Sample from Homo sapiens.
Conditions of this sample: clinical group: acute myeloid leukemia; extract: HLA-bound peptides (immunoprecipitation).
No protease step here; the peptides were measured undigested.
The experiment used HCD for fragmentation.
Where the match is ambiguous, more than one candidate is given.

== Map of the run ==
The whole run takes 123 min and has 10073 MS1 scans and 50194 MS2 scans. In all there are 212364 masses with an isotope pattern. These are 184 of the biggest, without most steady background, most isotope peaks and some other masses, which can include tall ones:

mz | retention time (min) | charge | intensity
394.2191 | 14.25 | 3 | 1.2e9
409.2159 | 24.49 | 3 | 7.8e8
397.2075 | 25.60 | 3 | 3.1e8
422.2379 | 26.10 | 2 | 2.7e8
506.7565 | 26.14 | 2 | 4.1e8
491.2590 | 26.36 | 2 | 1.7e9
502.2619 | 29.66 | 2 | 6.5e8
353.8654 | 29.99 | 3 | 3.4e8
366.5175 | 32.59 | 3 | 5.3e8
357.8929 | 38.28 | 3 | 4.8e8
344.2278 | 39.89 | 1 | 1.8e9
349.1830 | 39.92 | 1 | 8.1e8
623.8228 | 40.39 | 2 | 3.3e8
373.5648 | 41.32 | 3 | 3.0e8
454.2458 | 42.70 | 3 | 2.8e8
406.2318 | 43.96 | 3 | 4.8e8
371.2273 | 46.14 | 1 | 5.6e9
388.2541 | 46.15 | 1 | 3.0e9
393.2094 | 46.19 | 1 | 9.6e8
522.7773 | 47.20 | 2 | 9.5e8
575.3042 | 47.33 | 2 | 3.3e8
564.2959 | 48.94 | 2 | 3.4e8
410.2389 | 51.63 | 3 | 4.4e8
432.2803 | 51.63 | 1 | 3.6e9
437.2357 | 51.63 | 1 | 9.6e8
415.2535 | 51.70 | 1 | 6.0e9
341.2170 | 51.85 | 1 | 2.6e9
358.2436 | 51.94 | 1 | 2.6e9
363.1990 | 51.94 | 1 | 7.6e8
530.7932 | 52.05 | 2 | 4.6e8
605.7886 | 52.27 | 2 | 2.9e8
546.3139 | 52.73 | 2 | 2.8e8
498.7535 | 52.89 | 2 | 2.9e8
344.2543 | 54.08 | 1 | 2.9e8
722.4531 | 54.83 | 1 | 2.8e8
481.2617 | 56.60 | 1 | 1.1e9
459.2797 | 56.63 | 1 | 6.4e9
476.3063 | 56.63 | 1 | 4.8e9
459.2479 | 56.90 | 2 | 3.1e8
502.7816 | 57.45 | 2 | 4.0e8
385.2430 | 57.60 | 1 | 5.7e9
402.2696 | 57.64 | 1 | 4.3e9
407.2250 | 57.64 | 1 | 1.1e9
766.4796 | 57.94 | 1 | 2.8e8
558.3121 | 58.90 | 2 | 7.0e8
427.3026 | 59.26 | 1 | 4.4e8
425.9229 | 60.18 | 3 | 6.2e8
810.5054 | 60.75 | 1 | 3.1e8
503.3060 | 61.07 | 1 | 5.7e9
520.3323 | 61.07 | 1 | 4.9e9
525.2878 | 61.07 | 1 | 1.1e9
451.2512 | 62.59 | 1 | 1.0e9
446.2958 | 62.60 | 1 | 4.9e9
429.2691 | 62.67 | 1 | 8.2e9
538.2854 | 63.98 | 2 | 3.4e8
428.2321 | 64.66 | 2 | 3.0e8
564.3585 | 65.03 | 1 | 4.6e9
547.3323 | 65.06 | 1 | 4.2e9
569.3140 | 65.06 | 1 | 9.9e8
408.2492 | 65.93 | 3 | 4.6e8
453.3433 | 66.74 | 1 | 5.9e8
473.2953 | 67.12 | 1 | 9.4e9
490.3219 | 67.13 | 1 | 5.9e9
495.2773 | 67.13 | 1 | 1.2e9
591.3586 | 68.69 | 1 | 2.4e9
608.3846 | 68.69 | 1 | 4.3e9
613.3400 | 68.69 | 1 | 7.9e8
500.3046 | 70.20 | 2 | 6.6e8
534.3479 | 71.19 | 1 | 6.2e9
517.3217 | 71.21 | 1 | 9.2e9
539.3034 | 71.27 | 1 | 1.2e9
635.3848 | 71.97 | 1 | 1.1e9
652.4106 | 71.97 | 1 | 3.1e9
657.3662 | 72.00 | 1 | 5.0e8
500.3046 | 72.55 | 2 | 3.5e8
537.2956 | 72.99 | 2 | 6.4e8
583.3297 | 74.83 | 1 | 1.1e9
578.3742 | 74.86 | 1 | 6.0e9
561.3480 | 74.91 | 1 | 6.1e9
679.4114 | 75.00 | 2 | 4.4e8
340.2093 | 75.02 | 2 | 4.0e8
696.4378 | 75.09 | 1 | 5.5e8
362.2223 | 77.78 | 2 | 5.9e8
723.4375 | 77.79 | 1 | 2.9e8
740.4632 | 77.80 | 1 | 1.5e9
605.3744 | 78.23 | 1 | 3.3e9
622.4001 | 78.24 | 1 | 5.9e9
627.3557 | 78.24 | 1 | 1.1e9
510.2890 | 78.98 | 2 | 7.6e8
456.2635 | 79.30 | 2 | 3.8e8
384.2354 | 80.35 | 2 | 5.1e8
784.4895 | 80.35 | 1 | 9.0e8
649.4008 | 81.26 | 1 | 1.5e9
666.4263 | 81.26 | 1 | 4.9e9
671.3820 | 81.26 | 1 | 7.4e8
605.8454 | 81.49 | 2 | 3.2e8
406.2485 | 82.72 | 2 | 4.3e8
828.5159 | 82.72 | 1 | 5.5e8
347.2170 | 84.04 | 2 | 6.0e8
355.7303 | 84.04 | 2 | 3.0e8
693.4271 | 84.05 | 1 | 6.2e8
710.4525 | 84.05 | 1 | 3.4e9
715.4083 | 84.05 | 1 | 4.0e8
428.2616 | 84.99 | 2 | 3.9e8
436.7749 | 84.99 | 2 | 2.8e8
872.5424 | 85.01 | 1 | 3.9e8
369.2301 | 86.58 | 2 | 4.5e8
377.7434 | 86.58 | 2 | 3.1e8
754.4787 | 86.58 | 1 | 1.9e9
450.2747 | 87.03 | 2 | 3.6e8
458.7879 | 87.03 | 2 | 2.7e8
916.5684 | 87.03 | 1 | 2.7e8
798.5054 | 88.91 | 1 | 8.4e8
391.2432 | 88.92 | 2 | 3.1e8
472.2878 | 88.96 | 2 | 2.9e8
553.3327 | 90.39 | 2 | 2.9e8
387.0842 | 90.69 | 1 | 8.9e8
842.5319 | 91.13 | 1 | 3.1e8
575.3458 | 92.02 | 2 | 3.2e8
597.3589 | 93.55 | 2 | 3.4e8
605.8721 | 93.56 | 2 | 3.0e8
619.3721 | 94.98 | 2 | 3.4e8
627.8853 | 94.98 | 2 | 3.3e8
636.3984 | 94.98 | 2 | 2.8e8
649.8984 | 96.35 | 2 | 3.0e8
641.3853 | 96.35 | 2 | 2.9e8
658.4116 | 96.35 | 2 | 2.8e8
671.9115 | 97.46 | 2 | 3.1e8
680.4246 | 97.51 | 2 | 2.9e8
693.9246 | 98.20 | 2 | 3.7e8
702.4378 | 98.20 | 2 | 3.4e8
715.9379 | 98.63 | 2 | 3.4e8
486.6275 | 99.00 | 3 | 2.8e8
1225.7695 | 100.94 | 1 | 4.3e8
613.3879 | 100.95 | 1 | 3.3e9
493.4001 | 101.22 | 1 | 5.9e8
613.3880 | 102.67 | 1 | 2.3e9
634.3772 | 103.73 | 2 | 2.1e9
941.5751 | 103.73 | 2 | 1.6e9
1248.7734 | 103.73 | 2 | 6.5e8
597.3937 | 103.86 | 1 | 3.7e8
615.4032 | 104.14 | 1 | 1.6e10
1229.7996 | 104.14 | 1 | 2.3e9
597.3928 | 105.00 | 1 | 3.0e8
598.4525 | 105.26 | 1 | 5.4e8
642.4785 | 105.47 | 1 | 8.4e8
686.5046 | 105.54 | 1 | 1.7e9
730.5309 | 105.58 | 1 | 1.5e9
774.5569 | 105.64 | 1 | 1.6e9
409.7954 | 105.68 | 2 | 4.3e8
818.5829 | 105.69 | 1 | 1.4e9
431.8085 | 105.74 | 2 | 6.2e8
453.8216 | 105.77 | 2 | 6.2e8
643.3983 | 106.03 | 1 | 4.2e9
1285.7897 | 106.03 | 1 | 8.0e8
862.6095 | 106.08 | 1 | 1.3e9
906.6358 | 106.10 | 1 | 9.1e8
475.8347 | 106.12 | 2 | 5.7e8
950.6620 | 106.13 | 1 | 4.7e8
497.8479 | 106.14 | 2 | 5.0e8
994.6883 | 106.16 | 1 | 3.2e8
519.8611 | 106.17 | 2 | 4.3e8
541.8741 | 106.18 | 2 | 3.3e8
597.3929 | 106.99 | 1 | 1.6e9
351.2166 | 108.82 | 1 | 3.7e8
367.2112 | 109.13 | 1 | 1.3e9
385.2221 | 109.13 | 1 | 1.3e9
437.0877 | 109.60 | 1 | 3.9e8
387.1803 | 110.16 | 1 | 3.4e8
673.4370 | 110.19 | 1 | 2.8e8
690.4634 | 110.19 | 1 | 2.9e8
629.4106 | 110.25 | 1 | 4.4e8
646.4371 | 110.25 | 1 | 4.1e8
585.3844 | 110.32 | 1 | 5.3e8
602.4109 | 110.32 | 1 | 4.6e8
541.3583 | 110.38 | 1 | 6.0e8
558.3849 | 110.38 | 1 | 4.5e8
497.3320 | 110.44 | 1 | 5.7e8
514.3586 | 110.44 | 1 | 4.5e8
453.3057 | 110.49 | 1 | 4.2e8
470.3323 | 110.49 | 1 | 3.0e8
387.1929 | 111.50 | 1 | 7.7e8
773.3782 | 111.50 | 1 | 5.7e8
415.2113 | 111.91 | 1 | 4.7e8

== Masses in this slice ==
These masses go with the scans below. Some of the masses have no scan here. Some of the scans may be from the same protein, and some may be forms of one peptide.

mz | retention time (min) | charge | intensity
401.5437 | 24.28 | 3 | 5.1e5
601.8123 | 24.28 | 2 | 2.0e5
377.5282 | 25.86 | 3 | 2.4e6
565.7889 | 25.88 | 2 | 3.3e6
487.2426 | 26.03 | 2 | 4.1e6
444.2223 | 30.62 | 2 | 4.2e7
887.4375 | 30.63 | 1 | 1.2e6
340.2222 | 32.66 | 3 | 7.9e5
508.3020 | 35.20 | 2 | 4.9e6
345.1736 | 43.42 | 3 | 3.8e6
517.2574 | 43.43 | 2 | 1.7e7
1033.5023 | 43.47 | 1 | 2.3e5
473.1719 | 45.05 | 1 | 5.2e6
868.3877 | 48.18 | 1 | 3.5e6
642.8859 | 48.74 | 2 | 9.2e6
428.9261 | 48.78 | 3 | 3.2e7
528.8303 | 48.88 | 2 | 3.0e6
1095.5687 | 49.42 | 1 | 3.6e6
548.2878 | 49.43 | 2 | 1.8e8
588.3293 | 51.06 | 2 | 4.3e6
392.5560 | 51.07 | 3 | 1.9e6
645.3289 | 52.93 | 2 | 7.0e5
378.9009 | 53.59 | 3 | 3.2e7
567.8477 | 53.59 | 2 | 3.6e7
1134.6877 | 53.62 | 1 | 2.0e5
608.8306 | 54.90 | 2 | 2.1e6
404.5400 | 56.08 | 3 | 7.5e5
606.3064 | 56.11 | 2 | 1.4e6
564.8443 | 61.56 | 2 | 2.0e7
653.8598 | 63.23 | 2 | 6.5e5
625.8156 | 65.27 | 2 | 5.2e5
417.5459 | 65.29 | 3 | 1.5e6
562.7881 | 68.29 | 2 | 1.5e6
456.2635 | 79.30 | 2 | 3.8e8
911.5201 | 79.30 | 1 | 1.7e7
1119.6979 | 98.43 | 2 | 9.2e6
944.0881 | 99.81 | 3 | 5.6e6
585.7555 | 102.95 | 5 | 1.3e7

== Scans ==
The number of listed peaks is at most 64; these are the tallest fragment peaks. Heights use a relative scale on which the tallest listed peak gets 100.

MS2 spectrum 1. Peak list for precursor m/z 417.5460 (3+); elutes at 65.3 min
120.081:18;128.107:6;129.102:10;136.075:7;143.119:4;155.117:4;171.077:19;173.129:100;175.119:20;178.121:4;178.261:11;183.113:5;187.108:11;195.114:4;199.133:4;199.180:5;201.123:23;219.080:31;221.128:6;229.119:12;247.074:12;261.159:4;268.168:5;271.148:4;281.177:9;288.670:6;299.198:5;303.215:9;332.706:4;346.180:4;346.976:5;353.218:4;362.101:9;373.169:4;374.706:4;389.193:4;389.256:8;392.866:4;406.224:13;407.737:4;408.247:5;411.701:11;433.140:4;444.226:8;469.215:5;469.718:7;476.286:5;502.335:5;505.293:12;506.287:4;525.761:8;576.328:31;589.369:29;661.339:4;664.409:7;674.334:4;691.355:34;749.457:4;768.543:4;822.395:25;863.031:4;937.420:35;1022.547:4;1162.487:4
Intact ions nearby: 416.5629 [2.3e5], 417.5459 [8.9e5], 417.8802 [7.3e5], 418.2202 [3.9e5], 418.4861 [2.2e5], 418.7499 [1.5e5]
Putative IDs:
1. SIIDMDAVCKR (confidence 99%)
Source protein: Pyroglutamyl-peptidase 1 (PGPEP1, Q9NXJ5)
Ions assigned: y1+ (175.119) | y2+ (303.215) | y3+ (406.224) | y4+ (505.293) | y5+ (576.328) | y5++ (288.670) | y6+ (691.355) | y6++ (346.180) | y7+ (822.395) | y7++ (411.701) | y8+ (937.420) | y8++ (469.215) | y9++ (525.761) | b2+ (201.123) | y3-NH3+ (389.193) | y6-NH3+ (674.334) | b2-H2O+ (183.113) | a2+ (173.129) | int DM-CO (219.080) | int ID (229.119) | int DM (247.074) | int DMD (362.101) | int DMDA (433.140)

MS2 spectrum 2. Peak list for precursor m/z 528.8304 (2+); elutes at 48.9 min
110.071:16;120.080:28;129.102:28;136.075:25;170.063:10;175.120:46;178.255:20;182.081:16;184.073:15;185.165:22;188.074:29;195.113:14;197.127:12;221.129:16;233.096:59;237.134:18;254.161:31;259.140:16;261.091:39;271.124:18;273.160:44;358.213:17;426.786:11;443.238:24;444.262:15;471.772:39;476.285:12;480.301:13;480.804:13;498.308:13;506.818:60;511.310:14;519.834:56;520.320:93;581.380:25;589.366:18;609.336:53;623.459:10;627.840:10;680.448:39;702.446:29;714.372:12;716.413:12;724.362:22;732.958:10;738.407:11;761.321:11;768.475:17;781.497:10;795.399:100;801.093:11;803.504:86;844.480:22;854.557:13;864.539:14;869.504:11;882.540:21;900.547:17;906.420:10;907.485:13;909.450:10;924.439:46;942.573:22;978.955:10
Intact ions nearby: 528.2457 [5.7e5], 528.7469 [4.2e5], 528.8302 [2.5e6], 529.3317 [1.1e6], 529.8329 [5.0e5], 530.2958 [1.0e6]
Putative IDs:
1. PRTIIVTTR (confidence 99%)
Source protein: UDP-N-acetylglucosamine--peptide N-acetylglucosaminyltransferase 110 kDa subunit (OGT, O15294)
Ions assigned: y1+ (175.120) | y4+ (476.285) | y5+ (589.366) | y6+ (702.446) | y7+ (803.504) | y8++ (480.301) | b2+ (254.161) | b5+ (581.380) | b6+ (680.448) | b7+ (781.497) | b8+ (882.540) | y2-NH3+ (259.140) | y8-NH3+ (942.573) | b2-NH3+ (237.134) | b8-H2O+ (864.539) | precursor-H2O++ (519.834) | precursor-NH3++ (520.320) | y8++ 13C (480.804)

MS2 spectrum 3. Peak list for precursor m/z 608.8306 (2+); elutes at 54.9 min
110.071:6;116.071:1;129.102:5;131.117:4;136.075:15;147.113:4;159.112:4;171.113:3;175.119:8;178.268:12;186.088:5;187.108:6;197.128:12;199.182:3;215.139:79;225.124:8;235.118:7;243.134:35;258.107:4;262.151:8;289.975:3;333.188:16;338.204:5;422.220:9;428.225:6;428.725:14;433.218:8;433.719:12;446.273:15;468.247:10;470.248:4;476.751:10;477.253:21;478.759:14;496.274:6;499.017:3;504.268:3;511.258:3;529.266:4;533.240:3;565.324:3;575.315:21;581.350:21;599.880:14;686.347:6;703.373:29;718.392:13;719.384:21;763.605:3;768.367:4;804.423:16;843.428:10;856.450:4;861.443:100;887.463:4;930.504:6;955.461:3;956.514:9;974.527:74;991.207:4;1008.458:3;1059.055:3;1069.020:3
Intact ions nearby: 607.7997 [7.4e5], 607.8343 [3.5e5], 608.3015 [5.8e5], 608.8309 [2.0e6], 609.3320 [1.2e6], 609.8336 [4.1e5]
Putative IDs:
1. EILGTQEIASR (confidence 99%)
Source protein: EH domain-binding protein 1-like protein 1 (EHBP1L1, Q8N3D4)
Ions assigned: y1+ (175.119) | y2+ (262.151) | y3+ (333.188) | y4+ (446.273) | y5+ (575.315) | y6+ (703.373) | y7+ (804.423) | y8+ (861.443) | y9+ (974.527) | b2+ (243.134) | y6-NH3+ (686.347) | y8-H2O+ (843.428) | y8-H2O++ (422.220) | y9-H2O+ (956.514) | y9-H2O++ (478.759) | b2-H2O+ (225.124) | b3-H2O+ (338.204) | b5-H2O+ (496.274) | a2+ (215.139) | int LG (171.113) | int QE (258.107)

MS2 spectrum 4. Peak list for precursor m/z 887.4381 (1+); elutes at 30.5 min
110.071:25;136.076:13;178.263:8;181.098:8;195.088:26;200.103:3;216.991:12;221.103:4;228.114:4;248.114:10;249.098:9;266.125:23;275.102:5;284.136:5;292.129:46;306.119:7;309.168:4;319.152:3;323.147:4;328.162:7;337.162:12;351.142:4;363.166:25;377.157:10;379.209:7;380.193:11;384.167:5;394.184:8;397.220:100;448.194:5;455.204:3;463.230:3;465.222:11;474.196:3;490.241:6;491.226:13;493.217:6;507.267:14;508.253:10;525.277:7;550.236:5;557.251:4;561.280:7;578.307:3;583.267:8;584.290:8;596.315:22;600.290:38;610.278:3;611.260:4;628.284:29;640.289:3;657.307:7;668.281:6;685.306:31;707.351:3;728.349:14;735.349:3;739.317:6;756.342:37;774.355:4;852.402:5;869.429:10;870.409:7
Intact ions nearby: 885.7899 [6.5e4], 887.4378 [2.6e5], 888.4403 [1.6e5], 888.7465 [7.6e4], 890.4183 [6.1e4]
Putative IDs:
1. YQAQHGAL (confidence 99%)
Source protein: D site-binding protein (DBP, Q10586)
Ions assigned: y4+ (397.220) | y5+ (525.277) | y6+ (596.315) | b2+ (292.129) | b3+ (363.166) | b4+ (491.226) | b5+ (628.284) | b6+ (685.306) | b7+ (756.342) | y4-H2O+ (379.209) | y5-NH3+ (508.253) | y7-NH3+ (707.351) | b4-NH3+ (474.196) | b5-H2O+ (610.278) | b5-NH3+ (611.260) | b6-NH3+ (668.281) | b7-NH3+ (739.317) | a4+ (463.230) | a5+ (600.290) | a6+ (657.307) | a7+ (728.349) | precursor-H2O+ (869.429) | precursor-NH3+ (870.409) | int HG (195.088) | int QA (200.103) | int QH (266.125) | int QHG (323.147) | int QAQ (328.162) | int AQH (337.162) | int AQHG (394.184) | int QAQH (465.222) | immonium H (110.071) | immonium Y (136.076)

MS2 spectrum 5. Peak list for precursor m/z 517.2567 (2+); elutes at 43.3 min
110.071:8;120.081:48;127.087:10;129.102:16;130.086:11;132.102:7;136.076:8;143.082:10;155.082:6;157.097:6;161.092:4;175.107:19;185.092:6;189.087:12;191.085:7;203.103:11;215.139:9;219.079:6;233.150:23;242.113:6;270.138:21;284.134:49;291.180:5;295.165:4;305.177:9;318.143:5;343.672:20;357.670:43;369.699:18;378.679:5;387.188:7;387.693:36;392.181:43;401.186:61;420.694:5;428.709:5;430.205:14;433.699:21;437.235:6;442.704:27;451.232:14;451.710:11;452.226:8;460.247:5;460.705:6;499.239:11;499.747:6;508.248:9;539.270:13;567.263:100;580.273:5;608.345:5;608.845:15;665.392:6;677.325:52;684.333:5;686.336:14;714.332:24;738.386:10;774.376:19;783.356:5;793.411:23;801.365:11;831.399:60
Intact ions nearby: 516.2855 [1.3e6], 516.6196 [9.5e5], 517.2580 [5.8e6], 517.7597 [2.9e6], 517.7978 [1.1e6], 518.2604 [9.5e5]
Putative IDs:
1. DRSAHFSTL (confidence 95%)
Source protein: UDP-N-acetylglucosamine--peptide N-acetylglucosaminyltransferase 110 kDa subunit (OGT, O15294)
Ions assigned: y1+ (132.102) | y2+ (233.150) | b4+ (430.205) | b5+ (567.263) | b5++ (284.134) | b6+ (714.332) | b6++ (357.670) | b7+ (801.365) | b7++ (401.186) | b8++ (451.710) | y2-H2O+ (215.139) | y8-NH3++ (451.232) | b7-H2O+ (783.356) | b7-H2O++ (392.181) | b8-H2O++ (442.704) | a5+ (539.270) | a6+ (686.336) | precursor-H2O++ (508.248) | int ST-CO (161.092) | int ST (189.087) | immonium H (110.071) | immonium F (120.081)

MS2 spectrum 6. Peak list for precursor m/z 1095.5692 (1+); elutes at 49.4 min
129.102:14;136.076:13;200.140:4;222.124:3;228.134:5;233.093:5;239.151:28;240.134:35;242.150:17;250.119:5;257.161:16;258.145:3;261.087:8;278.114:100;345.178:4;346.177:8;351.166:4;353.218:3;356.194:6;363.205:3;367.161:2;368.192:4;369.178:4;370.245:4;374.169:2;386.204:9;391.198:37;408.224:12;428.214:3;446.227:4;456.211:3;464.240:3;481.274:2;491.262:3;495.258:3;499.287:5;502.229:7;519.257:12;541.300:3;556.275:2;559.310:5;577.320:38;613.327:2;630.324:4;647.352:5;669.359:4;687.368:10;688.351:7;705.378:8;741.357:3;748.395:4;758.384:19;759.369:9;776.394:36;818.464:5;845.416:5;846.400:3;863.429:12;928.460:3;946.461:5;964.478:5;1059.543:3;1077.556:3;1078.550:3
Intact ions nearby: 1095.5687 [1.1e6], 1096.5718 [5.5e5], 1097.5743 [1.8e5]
Putative IDs:
1. YNIQKESTL (confidence 99%)
Source protein: Ubiquitin-ribosomal protein eL40 fusion protein (UBA52, P62987) (or a close relative)
Ions assigned: y5+ (577.320) | y6+ (705.378) | y7+ (818.464) | b2+ (278.114) | b3+ (391.198) | b4+ (519.257) | b5+ (647.352) | b6+ (776.394) | b7+ (863.429) | b8+ (964.478) | y5-H2O+ (559.310) | y6-H2O+ (687.368) | y6-NH3+ (688.351) | b4-NH3+ (502.229) | b5-NH3+ (630.324) | b6-H2O+ (758.384) | b6-NH3+ (759.369) | b7-H2O+ (845.416) | b7-NH3+ (846.400) | b8-H2O+ (946.461) | a2+ (250.119) | a3+ (363.205) | a4+ (491.262) | a6+ (748.395) | precursor-H2O+ (1077.556) | precursor-NH3+ (1078.550) | int NI-CO (200.140) | int NI (228.134) | int KE-H2O (240.134) | int IQ (242.150) | int QK (257.161) | int KE (258.145) | int KES (345.178) | int NIQ (356.194) | int QKE-H2O (368.192) | int IQK (370.245) | int QKE (386.204) | int KEST (446.227) | int IQKE (499.287) | immonium Y (136.076)

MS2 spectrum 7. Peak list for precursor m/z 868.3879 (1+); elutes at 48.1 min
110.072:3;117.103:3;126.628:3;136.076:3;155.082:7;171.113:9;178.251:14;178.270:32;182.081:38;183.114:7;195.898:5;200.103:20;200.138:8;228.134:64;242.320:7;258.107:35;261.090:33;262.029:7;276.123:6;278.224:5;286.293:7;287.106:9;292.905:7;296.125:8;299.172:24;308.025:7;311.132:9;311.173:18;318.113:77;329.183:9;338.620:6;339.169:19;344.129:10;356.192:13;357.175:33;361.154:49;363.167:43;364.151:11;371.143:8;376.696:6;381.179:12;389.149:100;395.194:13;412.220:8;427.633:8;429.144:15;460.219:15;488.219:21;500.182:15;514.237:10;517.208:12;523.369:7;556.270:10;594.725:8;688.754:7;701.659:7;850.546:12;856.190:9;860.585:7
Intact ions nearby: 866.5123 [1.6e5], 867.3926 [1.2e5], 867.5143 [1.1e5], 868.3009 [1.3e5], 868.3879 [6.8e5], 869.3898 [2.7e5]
Putative IDs:
1. MEGAVQAY (confidence 98%)
Source protein: UDP-N-acetylglucosamine--peptide N-acetylglucosaminyltransferase 110 kDa subunit (OGT, O15294)
Ions assigned: y1+ (182.081) | y3+ (381.179) | b2+ (261.090) | b3+ (318.113) | b4+ (389.149) | b5+ (488.219) | y3-H2O+ (363.167) | b4-H2O+ (371.143) | a4+ (361.154) | int GAV (228.134) | int EGA (258.107) | int AVQ (299.172) | int GAVQ (356.192) | int EGAV (357.175) | immonium Y (136.076)

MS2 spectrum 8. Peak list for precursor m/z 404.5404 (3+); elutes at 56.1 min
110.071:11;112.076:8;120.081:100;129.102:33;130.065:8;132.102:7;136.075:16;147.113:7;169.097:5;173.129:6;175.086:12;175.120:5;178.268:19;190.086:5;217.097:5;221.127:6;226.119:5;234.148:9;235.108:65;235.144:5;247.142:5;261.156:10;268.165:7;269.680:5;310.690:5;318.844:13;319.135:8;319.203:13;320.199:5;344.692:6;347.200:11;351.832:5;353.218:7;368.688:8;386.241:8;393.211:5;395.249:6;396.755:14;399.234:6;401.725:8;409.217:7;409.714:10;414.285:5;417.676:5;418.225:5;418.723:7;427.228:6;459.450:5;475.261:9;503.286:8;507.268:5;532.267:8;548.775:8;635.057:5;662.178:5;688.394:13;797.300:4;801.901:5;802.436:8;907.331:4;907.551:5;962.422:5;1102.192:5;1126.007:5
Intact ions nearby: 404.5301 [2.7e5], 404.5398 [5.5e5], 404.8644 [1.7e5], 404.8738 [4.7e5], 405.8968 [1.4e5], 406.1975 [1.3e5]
Putative IDs:
1. DFFNGKELNK (confidence 99%)
Source protein: Heat shock cognate 71 kDa protein (HSPA8, P11142) (or a close relative)
Ions assigned: y1+ (147.113) | y2+ (261.156) | y4+ (503.286) | y6+ (688.394) | y7+ (802.436) | y7++ (401.725) | y8++ (475.261) | y1-H2O+ (129.102) | y7-NH3++ (393.211) | a2+ (235.108) | immonium F (120.081)

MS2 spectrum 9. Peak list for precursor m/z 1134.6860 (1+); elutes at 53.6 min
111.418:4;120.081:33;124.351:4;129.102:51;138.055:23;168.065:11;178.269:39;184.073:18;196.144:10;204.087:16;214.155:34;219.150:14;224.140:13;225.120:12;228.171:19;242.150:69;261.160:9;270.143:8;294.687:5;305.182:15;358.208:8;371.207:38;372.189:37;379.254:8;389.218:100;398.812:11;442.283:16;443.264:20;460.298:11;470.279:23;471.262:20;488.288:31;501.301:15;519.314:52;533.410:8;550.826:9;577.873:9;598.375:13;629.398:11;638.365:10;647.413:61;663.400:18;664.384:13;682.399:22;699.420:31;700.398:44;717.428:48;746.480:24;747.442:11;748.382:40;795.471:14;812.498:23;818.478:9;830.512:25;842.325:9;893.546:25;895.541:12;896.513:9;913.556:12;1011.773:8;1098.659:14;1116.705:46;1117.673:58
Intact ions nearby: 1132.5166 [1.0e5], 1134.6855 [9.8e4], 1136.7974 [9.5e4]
Putative IDs:
1. QIFVKTLTGK (confidence 99%)
Source protein: Ubiquitin-ribosomal protein eL40 fusion protein (UBA52, P62987) (or a close relative)
Ions assigned: y3+ (305.182) | y5+ (519.314) | y6+ (647.413) | y7+ (746.480) | y8+ (893.546) | b2+ (242.150) | b3+ (389.218) | b4+ (488.288) | b6+ (717.428) | b7+ (830.512) | y1-H2O+ (129.102) | y5-H2O+ (501.301) | y6-H2O+ (629.398) | b5-H2O+ (598.375) | b6-H2O+ (699.420) | b6-NH3+ (700.398) | b7-H2O+ (812.498) | b8-H2O+ (913.556) | a2+ (214.155) | precursor-NH3+ (1117.673) | int VK (228.171) | int IF (261.160) | immonium F (120.081)

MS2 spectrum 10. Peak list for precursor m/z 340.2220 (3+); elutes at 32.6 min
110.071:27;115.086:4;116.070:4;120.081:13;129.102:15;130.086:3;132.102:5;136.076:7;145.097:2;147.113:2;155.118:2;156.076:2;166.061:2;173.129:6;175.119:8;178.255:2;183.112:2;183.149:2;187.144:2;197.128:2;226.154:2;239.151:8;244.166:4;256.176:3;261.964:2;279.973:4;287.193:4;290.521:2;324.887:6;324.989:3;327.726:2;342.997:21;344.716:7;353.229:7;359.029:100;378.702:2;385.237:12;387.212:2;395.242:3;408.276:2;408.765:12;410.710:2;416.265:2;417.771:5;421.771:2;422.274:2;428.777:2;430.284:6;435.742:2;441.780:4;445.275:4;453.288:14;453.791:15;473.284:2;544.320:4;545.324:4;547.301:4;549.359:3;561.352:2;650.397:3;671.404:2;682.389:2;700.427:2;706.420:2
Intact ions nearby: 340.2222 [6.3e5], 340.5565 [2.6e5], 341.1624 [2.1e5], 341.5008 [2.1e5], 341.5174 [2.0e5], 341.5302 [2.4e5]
Putative IDs:
1. VRLYRKAL (confidence 90%)
Source protein: UDP-N-acetylglucosamine--peptide N-acetylglucosaminyltransferase 110 kDa subunit (OGT, O15294)
Ions assigned: y1+ (132.102) | y5+ (650.397) | b2+ (256.176) | b5++ (344.716) | b6++ (408.765) | b2-NH3+ (239.151) | b2-NH3++ (120.081) | b5-NH3+ (671.404) | immonium Y (136.076)

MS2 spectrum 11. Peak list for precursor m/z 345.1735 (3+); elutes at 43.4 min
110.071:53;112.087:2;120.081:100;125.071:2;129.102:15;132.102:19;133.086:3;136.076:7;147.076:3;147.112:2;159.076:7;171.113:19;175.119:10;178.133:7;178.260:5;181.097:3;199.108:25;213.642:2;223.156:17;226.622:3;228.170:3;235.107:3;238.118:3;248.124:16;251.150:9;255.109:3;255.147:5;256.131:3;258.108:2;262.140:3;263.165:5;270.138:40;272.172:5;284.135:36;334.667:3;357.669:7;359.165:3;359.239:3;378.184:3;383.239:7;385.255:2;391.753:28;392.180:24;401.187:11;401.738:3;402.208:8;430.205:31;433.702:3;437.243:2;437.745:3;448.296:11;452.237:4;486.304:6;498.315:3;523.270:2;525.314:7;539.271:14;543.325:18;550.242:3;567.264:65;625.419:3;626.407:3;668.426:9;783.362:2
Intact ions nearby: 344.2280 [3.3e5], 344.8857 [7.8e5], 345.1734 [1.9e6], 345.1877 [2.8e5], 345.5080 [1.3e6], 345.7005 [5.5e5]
The same neutral mass as scan 5, at another charge and at about the same time. Shared peaks include that scan's b4+, b5+, b5++, b6++, b7++ and y1+.
Putative IDs:
1. DRSAHFSTL (confidence 99%)
Source protein: UDP-N-acetylglucosamine--peptide N-acetylglucosaminyltransferase 110 kDa subunit (OGT, O15294)
Ions assigned: y1+ (132.102) | b3+ (359.165) | b4+ (430.205) | b5+ (567.264) | b5++ (284.135) | b6++ (357.669) | b7++ (401.187) | b2-NH3+ (255.109) | b5-NH3+ (550.242) | b7-H2O++ (392.180) | a4+ (402.208) | a5+ (539.271) | int SA (159.076) | int FS (235.107) | int RSAH (452.237) | immonium H (110.071) | immonium R-NH3 (112.087) | immonium F (120.081)

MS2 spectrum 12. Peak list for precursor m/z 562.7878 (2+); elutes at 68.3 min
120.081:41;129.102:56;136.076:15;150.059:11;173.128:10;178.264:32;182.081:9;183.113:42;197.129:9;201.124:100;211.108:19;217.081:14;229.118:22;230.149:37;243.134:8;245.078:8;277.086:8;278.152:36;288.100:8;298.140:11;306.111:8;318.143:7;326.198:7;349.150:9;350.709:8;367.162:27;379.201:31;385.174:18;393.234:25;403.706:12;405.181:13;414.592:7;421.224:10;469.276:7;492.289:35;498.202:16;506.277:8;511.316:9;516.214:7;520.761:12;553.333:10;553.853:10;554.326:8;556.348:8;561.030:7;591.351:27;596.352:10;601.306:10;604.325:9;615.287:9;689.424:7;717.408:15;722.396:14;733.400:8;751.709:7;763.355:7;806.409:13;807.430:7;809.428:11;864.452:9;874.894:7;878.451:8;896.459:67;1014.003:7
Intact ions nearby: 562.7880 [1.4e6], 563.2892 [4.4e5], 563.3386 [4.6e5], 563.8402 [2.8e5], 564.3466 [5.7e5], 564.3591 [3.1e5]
Putative IDs:
1. EVSSMVLTKM (confidence 99%)
Source protein: Heat shock cognate 71 kDa protein (HSPA8, P11142)
Ions assigned: y1+ (150.059) | y2+ (278.152) | y3+ (379.201) | y4+ (492.289) | y5+ (591.351) | y6+ (722.396) | y7+ (809.428) | y8+ (896.459) | b2+ (229.118) | y8-H2O+ (878.451) | b2-H2O+ (211.108) | b3-H2O+ (298.140) | b4-H2O+ (385.174) | b5-H2O+ (516.214) | b6-H2O+ (615.287) | a2+ (201.124) | int SSM-H2O (288.100) | int SSM (306.111) | int VSSM (405.181)

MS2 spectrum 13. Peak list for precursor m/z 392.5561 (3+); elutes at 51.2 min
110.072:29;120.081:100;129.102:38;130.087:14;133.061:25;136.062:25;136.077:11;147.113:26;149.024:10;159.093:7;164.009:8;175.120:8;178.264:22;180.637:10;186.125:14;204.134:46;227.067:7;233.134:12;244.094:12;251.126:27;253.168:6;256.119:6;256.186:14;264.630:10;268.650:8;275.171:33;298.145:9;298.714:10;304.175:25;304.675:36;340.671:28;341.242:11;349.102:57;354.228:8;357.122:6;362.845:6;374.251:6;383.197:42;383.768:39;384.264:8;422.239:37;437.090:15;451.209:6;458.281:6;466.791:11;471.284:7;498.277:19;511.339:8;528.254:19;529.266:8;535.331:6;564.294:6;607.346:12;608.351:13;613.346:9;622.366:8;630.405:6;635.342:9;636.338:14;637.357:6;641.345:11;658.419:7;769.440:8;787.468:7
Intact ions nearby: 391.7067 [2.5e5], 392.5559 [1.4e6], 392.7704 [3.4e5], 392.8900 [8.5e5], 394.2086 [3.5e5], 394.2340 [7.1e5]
Putative IDs:
1. DQQRLIFAGK (confidence 99%)
Source protein: Ubiquitin-ribosomal protein eL40 fusion protein (UBA52, P62987) (or a close relative)
Ions assigned: y1+ (147.113) | y2+ (204.134) | y3+ (275.171) | y4+ (422.239) | y5+ (535.331) | y8++ (466.791) | b2+ (244.094) | b4+ (528.254) | b4++ (264.630) | b5+ (641.345) | y1-H2O+ (129.102) | y1-NH3+ (130.087) | y2-H2O+ (186.125) | y7-NH3+ (787.468) | y8-NH3++ (458.281) | b2-NH3+ (227.067) | b4-NH3++ (256.119) | a5+ (613.346) | int QRLI (511.339) | immonium F (120.081)

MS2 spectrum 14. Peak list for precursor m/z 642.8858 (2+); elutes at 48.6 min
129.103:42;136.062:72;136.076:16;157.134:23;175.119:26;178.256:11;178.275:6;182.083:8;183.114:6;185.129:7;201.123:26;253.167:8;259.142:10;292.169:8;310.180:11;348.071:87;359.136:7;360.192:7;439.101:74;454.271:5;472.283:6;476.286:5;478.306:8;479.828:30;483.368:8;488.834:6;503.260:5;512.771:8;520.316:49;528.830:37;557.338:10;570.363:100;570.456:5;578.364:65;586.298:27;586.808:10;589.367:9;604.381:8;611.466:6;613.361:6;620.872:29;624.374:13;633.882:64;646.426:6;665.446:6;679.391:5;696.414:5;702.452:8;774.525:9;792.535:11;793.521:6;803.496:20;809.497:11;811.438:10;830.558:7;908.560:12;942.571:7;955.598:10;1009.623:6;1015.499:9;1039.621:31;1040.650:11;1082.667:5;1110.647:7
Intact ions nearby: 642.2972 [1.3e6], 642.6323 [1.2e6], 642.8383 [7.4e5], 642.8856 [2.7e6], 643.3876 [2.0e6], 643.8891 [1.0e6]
Against scan 2, the neutral mass is about 228.11 Da heavier. Shared peaks include that scan's y1+, y4+, y5+, y6+ and y7+. Moved by the same mass: that scan's b5+ to 809.497 (b7+ here), b6+ to 908.560 (b8+ here), b7+ to 1009.623 (b9+ here), b8+ to 1110.647 (b10+ here).
Putative IDs:
1. EVPRTIIVTTR (confidence 99%)
Source protein: UDP-N-acetylglucosamine--peptide N-acetylglucosaminyltransferase 110 kDa subunit (OGT, O15294)
Ions assigned: y1+ (175.119) | y4+ (476.286) | y5+ (589.367) | y6+ (702.452) | y7+ (803.496) | y9++ (528.830) | y10++ (578.364) | b5++ (292.169) | b6+ (696.414) | b7+ (809.497) | b8+ (908.560) | b9+ (1009.623) | b10+ (1110.647) | y2-NH3+ (259.142) | y3-NH3+ (360.192) | y8-NH3+ (942.571) | y9-NH3+ (1039.621) | y9-NH3++ (520.316) | a2+ (201.123) | precursor-H2O++ (633.882)

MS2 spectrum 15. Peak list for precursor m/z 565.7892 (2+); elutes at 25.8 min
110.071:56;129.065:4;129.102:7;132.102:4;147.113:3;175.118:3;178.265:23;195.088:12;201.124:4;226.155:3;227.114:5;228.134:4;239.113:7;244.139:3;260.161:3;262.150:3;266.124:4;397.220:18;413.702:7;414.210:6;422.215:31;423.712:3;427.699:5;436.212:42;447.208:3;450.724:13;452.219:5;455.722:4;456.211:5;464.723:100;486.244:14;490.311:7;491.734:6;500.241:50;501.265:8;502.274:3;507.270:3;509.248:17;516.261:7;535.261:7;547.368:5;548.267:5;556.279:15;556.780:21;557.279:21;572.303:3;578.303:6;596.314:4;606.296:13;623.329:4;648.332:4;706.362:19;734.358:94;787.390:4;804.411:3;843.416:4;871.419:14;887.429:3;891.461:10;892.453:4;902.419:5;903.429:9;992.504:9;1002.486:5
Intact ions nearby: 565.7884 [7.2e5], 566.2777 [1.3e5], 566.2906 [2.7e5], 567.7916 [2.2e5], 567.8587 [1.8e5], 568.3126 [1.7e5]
Against scan 4, the neutral mass is about 243.13 Da heavier. The peaks in common include scan 4's y4+ and y6+. Moved by the same mass: that scan's b2+ to 535.261 (b4+ here), b3+ to 606.296 (b5+ here), b4+ to 734.358 (b6+ here), b5+ to 871.419 (b7+ here).
Putative IDs:
1. SRYQAQHGAL (confidence 99%)
Source protein: D site-binding protein (DBP, Q10586)
Ions assigned: y1+ (132.102) | y3+ (260.161) | y4+ (397.220) | y6+ (596.314) | y8+ (887.429) | b2+ (244.139) | b4+ (535.261) | b5+ (606.296) | b6+ (734.358) | b7+ (871.419) | b7++ (436.212) | b8++ (464.723) | b9++ (500.241) | b2-NH3+ (227.114) | b7-NH3++ (427.699) | b8-H2O++ (455.722) | b8-NH3++ (456.211) | a4+ (507.270) | a5+ (578.303) | a6+ (706.362) | a7+ (843.416) | precursor-H2O++ (556.780) | precursor-NH3++ (557.279) | int GA (129.065) | int HG (195.088) | int QH (266.124) | immonium H (110.071)

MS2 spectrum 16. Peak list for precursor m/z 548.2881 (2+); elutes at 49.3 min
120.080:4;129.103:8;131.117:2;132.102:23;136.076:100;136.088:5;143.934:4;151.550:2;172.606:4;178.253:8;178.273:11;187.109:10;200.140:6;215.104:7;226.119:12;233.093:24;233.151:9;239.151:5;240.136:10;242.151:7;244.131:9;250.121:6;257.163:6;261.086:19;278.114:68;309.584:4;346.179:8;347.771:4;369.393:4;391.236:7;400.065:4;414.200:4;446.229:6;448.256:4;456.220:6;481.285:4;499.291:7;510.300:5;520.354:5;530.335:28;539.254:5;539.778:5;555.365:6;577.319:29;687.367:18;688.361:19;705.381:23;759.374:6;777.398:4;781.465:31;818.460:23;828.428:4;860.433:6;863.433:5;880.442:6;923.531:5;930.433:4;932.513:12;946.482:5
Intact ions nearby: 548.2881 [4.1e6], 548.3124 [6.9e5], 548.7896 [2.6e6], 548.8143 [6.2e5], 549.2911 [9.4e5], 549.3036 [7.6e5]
The same neutral mass as scan 6, in a different charge state and at about the same time. Shared peaks include that scan's b2+, b7+, y5+, y6+ and y7+.
Putative IDs:
1. YNIQKESTL (confidence 99%)
Source protein: Ubiquitin-ribosomal protein eL40 fusion protein (UBA52, P62987) (or a close relative)
Ions assigned: y1+ (132.102) | y2+ (233.151) | y5+ (577.319) | y6+ (705.381) | y7+ (818.460) | y8+ (932.513) | b2+ (278.114) | b7+ (863.433) | y6-H2O+ (687.367) | y6-NH3+ (688.361) | b2-NH3+ (261.086) | b6-NH3+ (759.374) | b8-H2O+ (946.482) | a2+ (250.121) | precursor-NH3++ (539.778) | int IQ (242.151) | int QK (257.163) | int KEST (446.229) | int IQKE (499.291) | immonium Y (136.076)

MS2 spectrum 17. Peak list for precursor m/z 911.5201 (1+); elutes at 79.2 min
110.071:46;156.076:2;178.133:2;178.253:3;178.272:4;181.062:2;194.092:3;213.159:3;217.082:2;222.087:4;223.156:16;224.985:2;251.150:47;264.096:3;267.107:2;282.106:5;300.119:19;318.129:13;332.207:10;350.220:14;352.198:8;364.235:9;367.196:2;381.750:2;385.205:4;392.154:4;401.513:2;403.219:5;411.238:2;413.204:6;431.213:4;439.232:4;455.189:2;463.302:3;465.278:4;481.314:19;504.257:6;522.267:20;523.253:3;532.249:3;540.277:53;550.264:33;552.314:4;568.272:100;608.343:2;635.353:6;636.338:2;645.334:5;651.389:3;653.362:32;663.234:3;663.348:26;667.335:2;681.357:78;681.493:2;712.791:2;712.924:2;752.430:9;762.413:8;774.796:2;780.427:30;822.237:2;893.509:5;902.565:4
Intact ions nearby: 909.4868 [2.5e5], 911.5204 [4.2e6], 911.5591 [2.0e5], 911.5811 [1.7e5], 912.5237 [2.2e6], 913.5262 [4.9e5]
Putative IDs:
1. ESTLHLVL (confidence 98%)
Source protein: Ubiquitin-ribosomal protein eL40 fusion protein (UBA52, P62987) (or a close relative)
Ions assigned: y4+ (481.314) | b2+ (217.082) | b3+ (318.129) | b4+ (431.213) | b5+ (568.272) | b6+ (681.357) | b7+ (780.427) | y2-H2O+ (213.159) | y4-H2O+ (463.302) | b4-H2O+ (413.204) | b5-H2O+ (550.264) | b6-H2O+ (663.348) | b7-H2O+ (762.413) | a4+ (403.219) | a5+ (540.277) | a6+ (653.362) | a7+ (752.430) | precursor-H2O+ (893.509) | int LH-CO (223.156) | int LH (251.150) | int HLV (350.220) | int TLH (352.198) | int LHL (364.235) | int STLH (439.232) | immonium H (110.071)

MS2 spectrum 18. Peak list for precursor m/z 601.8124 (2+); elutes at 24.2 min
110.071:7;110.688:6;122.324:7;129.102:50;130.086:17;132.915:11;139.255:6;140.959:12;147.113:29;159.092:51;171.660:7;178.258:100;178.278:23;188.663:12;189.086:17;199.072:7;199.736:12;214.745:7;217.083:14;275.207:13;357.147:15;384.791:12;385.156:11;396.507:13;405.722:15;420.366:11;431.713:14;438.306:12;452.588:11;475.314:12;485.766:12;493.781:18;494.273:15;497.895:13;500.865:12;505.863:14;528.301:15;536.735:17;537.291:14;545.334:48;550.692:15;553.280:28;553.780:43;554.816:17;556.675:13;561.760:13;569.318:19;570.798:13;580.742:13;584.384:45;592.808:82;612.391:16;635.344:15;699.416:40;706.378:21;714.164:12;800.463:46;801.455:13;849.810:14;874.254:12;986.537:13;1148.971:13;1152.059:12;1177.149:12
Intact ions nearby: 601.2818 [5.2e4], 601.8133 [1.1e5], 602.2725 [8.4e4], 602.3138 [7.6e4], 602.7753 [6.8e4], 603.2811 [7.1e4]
Putative IDs:
1. ESWTSHTVKK (confidence 99%)
Source protein: Cysteine protease ATG4C (ATG4C, Q96DT6)
Ions assigned: y1+ (147.113) | y2+ (275.207) | y5+ (612.391) | y6+ (699.416) | y7+ (800.463) | y8+ (986.537) | y8++ (493.781) | y9++ (537.291) | b2+ (217.083) | y1-H2O+ (129.102) | y1-NH3+ (130.086) | b2-H2O+ (199.072) | b3-H2O+ (385.156) | a2+ (189.086) | precursor-H2O++ (592.808) | immonium H (110.071) | immonium W (159.092)

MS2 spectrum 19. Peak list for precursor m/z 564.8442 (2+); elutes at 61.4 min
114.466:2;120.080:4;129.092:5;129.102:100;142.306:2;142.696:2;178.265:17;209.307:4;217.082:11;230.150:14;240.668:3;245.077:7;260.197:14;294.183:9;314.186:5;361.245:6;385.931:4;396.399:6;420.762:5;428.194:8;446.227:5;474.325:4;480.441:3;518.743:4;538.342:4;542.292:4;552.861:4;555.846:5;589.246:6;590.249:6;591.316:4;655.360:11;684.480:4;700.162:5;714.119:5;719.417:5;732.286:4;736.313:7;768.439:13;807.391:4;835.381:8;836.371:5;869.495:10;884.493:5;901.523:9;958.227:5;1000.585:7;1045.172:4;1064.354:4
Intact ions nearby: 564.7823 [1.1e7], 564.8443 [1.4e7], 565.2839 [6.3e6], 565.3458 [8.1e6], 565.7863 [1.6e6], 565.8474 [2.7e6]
Putative IDs:
1. KVCNPIITKL (confidence 99%)
Source protein: Heat shock cognate 71 kDa protein (HSPA8, P11142)
Ions assigned: y2+ (260.197) | y3+ (361.245) | y4+ (474.325) | y8+ (901.523) | y9+ (1000.585) | b6+ (655.360) | b7+ (768.439) | b8+ (869.495) | y8-NH3+ (884.493) | b4-NH3+ (428.194) | precursor-H2O++ (555.846)

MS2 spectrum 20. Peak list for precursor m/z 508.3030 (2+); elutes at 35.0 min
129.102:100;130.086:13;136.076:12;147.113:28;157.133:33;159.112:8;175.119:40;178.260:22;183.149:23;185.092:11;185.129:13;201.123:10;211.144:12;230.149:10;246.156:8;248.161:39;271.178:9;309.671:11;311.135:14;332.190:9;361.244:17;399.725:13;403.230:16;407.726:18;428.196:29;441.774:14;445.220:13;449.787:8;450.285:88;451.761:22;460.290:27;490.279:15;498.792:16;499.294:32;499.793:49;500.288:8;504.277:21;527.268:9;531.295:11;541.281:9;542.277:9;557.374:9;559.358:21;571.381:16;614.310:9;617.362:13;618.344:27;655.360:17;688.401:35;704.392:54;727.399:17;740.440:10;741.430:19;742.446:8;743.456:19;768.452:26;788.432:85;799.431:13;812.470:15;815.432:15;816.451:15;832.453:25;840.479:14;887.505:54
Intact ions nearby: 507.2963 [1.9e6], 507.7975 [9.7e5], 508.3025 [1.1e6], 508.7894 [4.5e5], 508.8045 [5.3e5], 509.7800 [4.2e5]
Against scan 19, this peptide measures about 113.08 Da lighter. Shared peaks include that scan's b6+ and b7+. Moved by the same mass: scan 19's y2+ to 147.113 (y1+ here), y3+ to 248.161 (y2+ here), y4+ to 361.244 (y3+ here), y8+ to 788.432 (y7+ here), y9+ to 887.505 (y8+ here).
Putative IDs:
1. KVCNPIITK (confidence 99%)
Source protein: Heat shock cognate 71 kDa protein (HSPA8, P11142)
Ions assigned: y1+ (147.113) | y2+ (248.161) | y3+ (361.244) | y5+ (571.381) | y7+ (788.432) | y8+ (887.505) | b4+ (445.220) | b5+ (542.277) | b6+ (655.360) | b7+ (768.452) | y1-H2O+ (129.102) | y1-NH3+ (130.086) | y2-H2O+ (230.149) | b2-NH3+ (211.144) | b4-NH3+ (428.196) | precursor-H2O++ (499.294) | precursor-NH3++ (499.793)

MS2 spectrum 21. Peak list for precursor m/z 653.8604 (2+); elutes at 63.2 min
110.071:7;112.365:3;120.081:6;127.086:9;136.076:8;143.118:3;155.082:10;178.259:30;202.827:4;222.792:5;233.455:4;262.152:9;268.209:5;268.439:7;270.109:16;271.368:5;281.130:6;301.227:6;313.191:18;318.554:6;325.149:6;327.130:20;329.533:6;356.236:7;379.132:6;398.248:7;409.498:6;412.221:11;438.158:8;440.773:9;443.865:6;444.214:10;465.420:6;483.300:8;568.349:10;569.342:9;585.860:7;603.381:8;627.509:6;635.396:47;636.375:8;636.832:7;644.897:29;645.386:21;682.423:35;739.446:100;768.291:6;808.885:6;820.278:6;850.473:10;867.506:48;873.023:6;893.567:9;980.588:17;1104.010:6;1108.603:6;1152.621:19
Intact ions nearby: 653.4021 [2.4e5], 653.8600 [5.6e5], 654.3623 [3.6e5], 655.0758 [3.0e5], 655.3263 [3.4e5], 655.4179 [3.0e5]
Putative IDs:
1. GPGDLQGPPIISR (confidence 99%)
Source protein: Disintegrin and metalloproteinase domain-containing protein 15 (ADAM15, Q13444)
Ions assigned: y2+ (262.152) | y6+ (682.423) | y7+ (739.446) | y8+ (867.506) | y9+ (980.588) | b2+ (155.082) | b4+ (327.130) | y5-NH3+ (568.349) | y8-NH3+ (850.473) | a2+ (127.086) | int PGD (270.109)

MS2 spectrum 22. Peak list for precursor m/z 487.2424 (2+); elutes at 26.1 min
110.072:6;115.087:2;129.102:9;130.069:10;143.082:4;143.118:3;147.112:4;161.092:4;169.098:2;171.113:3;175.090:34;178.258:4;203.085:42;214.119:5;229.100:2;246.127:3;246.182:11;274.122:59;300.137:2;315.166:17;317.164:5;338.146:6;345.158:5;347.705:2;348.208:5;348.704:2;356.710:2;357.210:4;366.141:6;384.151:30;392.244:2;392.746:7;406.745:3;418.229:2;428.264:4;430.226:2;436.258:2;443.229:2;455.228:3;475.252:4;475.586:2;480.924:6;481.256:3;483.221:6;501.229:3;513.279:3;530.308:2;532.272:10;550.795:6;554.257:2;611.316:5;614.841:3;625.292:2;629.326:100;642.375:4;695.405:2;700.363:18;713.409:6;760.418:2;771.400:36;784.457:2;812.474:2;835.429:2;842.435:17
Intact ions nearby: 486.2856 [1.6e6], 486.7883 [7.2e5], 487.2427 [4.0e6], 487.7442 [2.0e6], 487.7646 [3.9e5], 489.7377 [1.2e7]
Putative IDs:
1. MAAAPVAAGSGA (confidence 90%)
Ions assigned: y7+ (532.272) | y8+ (629.326) | y9+ (700.363) | y10+ (771.400) | y11+ (842.435) | b2+ (203.085) | b3+ (274.122) | b4+ (345.158) | y8-H2O+ (611.316) | a2+ (175.090) | a3+ (246.127) | a4+ (317.164) | int AA-CO (115.087) | int AA (143.082) | int VA-CO (143.118) | int AP (169.098) | int VA (171.113) | int AAA (214.119)

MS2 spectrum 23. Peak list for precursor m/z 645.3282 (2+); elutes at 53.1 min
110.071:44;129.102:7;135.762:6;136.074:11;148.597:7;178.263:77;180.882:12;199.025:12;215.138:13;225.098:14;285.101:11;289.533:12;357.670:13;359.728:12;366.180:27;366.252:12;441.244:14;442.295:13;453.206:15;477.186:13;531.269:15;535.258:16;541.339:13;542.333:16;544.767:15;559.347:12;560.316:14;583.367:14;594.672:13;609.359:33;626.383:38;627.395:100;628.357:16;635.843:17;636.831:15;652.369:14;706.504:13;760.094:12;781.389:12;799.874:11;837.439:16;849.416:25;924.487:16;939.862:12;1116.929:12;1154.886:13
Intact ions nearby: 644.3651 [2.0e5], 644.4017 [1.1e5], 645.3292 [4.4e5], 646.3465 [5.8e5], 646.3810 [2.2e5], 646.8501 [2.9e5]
Putative IDs:
1. DLHSPEAVHTAL (confidence 80%)
2. something else (confidence 20%)
Source protein: Protein PEAK3 (PEAK3, Q6ZS72), if the peptide is right
Ions assigned: y4+ (441.244) | y8+ (837.439) | y9+ (924.487) | y10++ (531.269) | b3+ (366.180) | b4+ (453.206) | b8+ (849.416) | b10-H2O++ (535.258) | immonium H (110.071)

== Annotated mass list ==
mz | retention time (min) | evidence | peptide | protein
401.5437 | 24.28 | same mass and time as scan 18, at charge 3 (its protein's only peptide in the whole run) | ESWTSHTVKK | ATG4C (rests on one peptide)
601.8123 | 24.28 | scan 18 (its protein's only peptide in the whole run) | ESWTSHTVKK | ATG4C (rests on one peptide)
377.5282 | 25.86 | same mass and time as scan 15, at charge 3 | SRYQAQHGAL | DBP
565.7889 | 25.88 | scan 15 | SRYQAQHGAL | DBP
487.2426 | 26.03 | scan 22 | MAAAPVAAGSGA | -
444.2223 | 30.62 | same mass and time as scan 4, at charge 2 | YQAQHGAL | DBP
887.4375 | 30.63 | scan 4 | YQAQHGAL | DBP
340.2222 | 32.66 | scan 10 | VRLYRKAL | OGT
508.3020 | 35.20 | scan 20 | KVCNPIITK | HSPA8
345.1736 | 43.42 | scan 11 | DRSAHFSTL | OGT
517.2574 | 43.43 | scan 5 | DRSAHFSTL | OGT
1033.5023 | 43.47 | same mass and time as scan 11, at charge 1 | DRSAHFSTL | OGT
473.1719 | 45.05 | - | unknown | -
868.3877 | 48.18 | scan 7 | MEGAVQAY | OGT
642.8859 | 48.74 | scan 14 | EVPRTIIVTTR | OGT
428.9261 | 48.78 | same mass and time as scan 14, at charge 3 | EVPRTIIVTTR | OGT
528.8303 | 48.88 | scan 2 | PRTIIVTTR | OGT
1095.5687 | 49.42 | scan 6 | YNIQKESTL | UBA52 (or a close relative)
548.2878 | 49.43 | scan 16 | YNIQKESTL | UBA52 (or a close relative)
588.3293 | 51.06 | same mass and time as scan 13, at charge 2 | DQQRLIFAGK | UBA52 (or a close relative)
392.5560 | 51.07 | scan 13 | DQQRLIFAGK | UBA52 (or a close relative)
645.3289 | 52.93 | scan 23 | DLHSPEAVHTAL (uncertain) | PEAK3, if the peptide is right
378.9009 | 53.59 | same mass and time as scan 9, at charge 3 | QIFVKTLTGK | UBA52 (or a close relative)
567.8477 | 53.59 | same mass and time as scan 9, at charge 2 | QIFVKTLTGK | UBA52 (or a close relative)
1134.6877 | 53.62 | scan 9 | QIFVKTLTGK | UBA52 (or a close relative)
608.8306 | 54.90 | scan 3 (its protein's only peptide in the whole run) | EILGTQEIASR | EHBP1L1 (rests on one peptide)
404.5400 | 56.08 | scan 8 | DFFNGKELNK | HSPA8 (or a close relative)
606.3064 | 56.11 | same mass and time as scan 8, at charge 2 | DFFNGKELNK | HSPA8 (or a close relative)
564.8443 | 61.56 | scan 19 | KVCNPIITKL | HSPA8
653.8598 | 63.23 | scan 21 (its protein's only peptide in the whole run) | GPGDLQGPPIISR | ADAM15 (rests on one peptide)
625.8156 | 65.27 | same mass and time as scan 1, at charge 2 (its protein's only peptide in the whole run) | SIIDMDAVCKR | PGPEP1 (rests on one peptide)
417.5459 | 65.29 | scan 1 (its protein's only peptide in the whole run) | SIIDMDAVCKR | PGPEP1 (rests on one peptide)
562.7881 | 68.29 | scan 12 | EVSSMVLTKM | HSPA8
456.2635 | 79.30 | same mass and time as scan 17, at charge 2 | ESTLHLVL | UBA52 (or a close relative)
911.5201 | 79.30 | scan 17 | ESTLHLVL | UBA52 (or a close relative)
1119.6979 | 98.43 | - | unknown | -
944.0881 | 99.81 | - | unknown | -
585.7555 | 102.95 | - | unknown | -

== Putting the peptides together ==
- Scans 2, 5, 7, 10, 11 and 14: 5 peptides of UDP-N-acetylglucosamine--peptide N-acetylglucosaminyltransferase 110 kDa subunit (OGT, O15294). These scans cover residues 72-80, 139-146, 347-354 and 822-832 of its 1046 residues.
- Scans 4 and 15: 2 peptides of D site-binding protein (DBP, Q10586). These scans cover residues 316-325 of its 325 residues.
- Scans 6, 9, 13, 16 and 17: 4 peptides of Ubiquitin-ribosomal protein eL40 fusion protein (UBA52, P62987). These scans cover residues 2-11, 39-48 and 59-71 of its 128 residues. Each could also come from a close relative.
- Scans 8, 12, 19 and 20: 4 peptides of Heat shock cognate 71 kDa protein (HSPA8, P11142). These scans cover residues 118-127, 352-361 and 601-610 of its 646 residues. 1 of the peptides could also come from a close relative.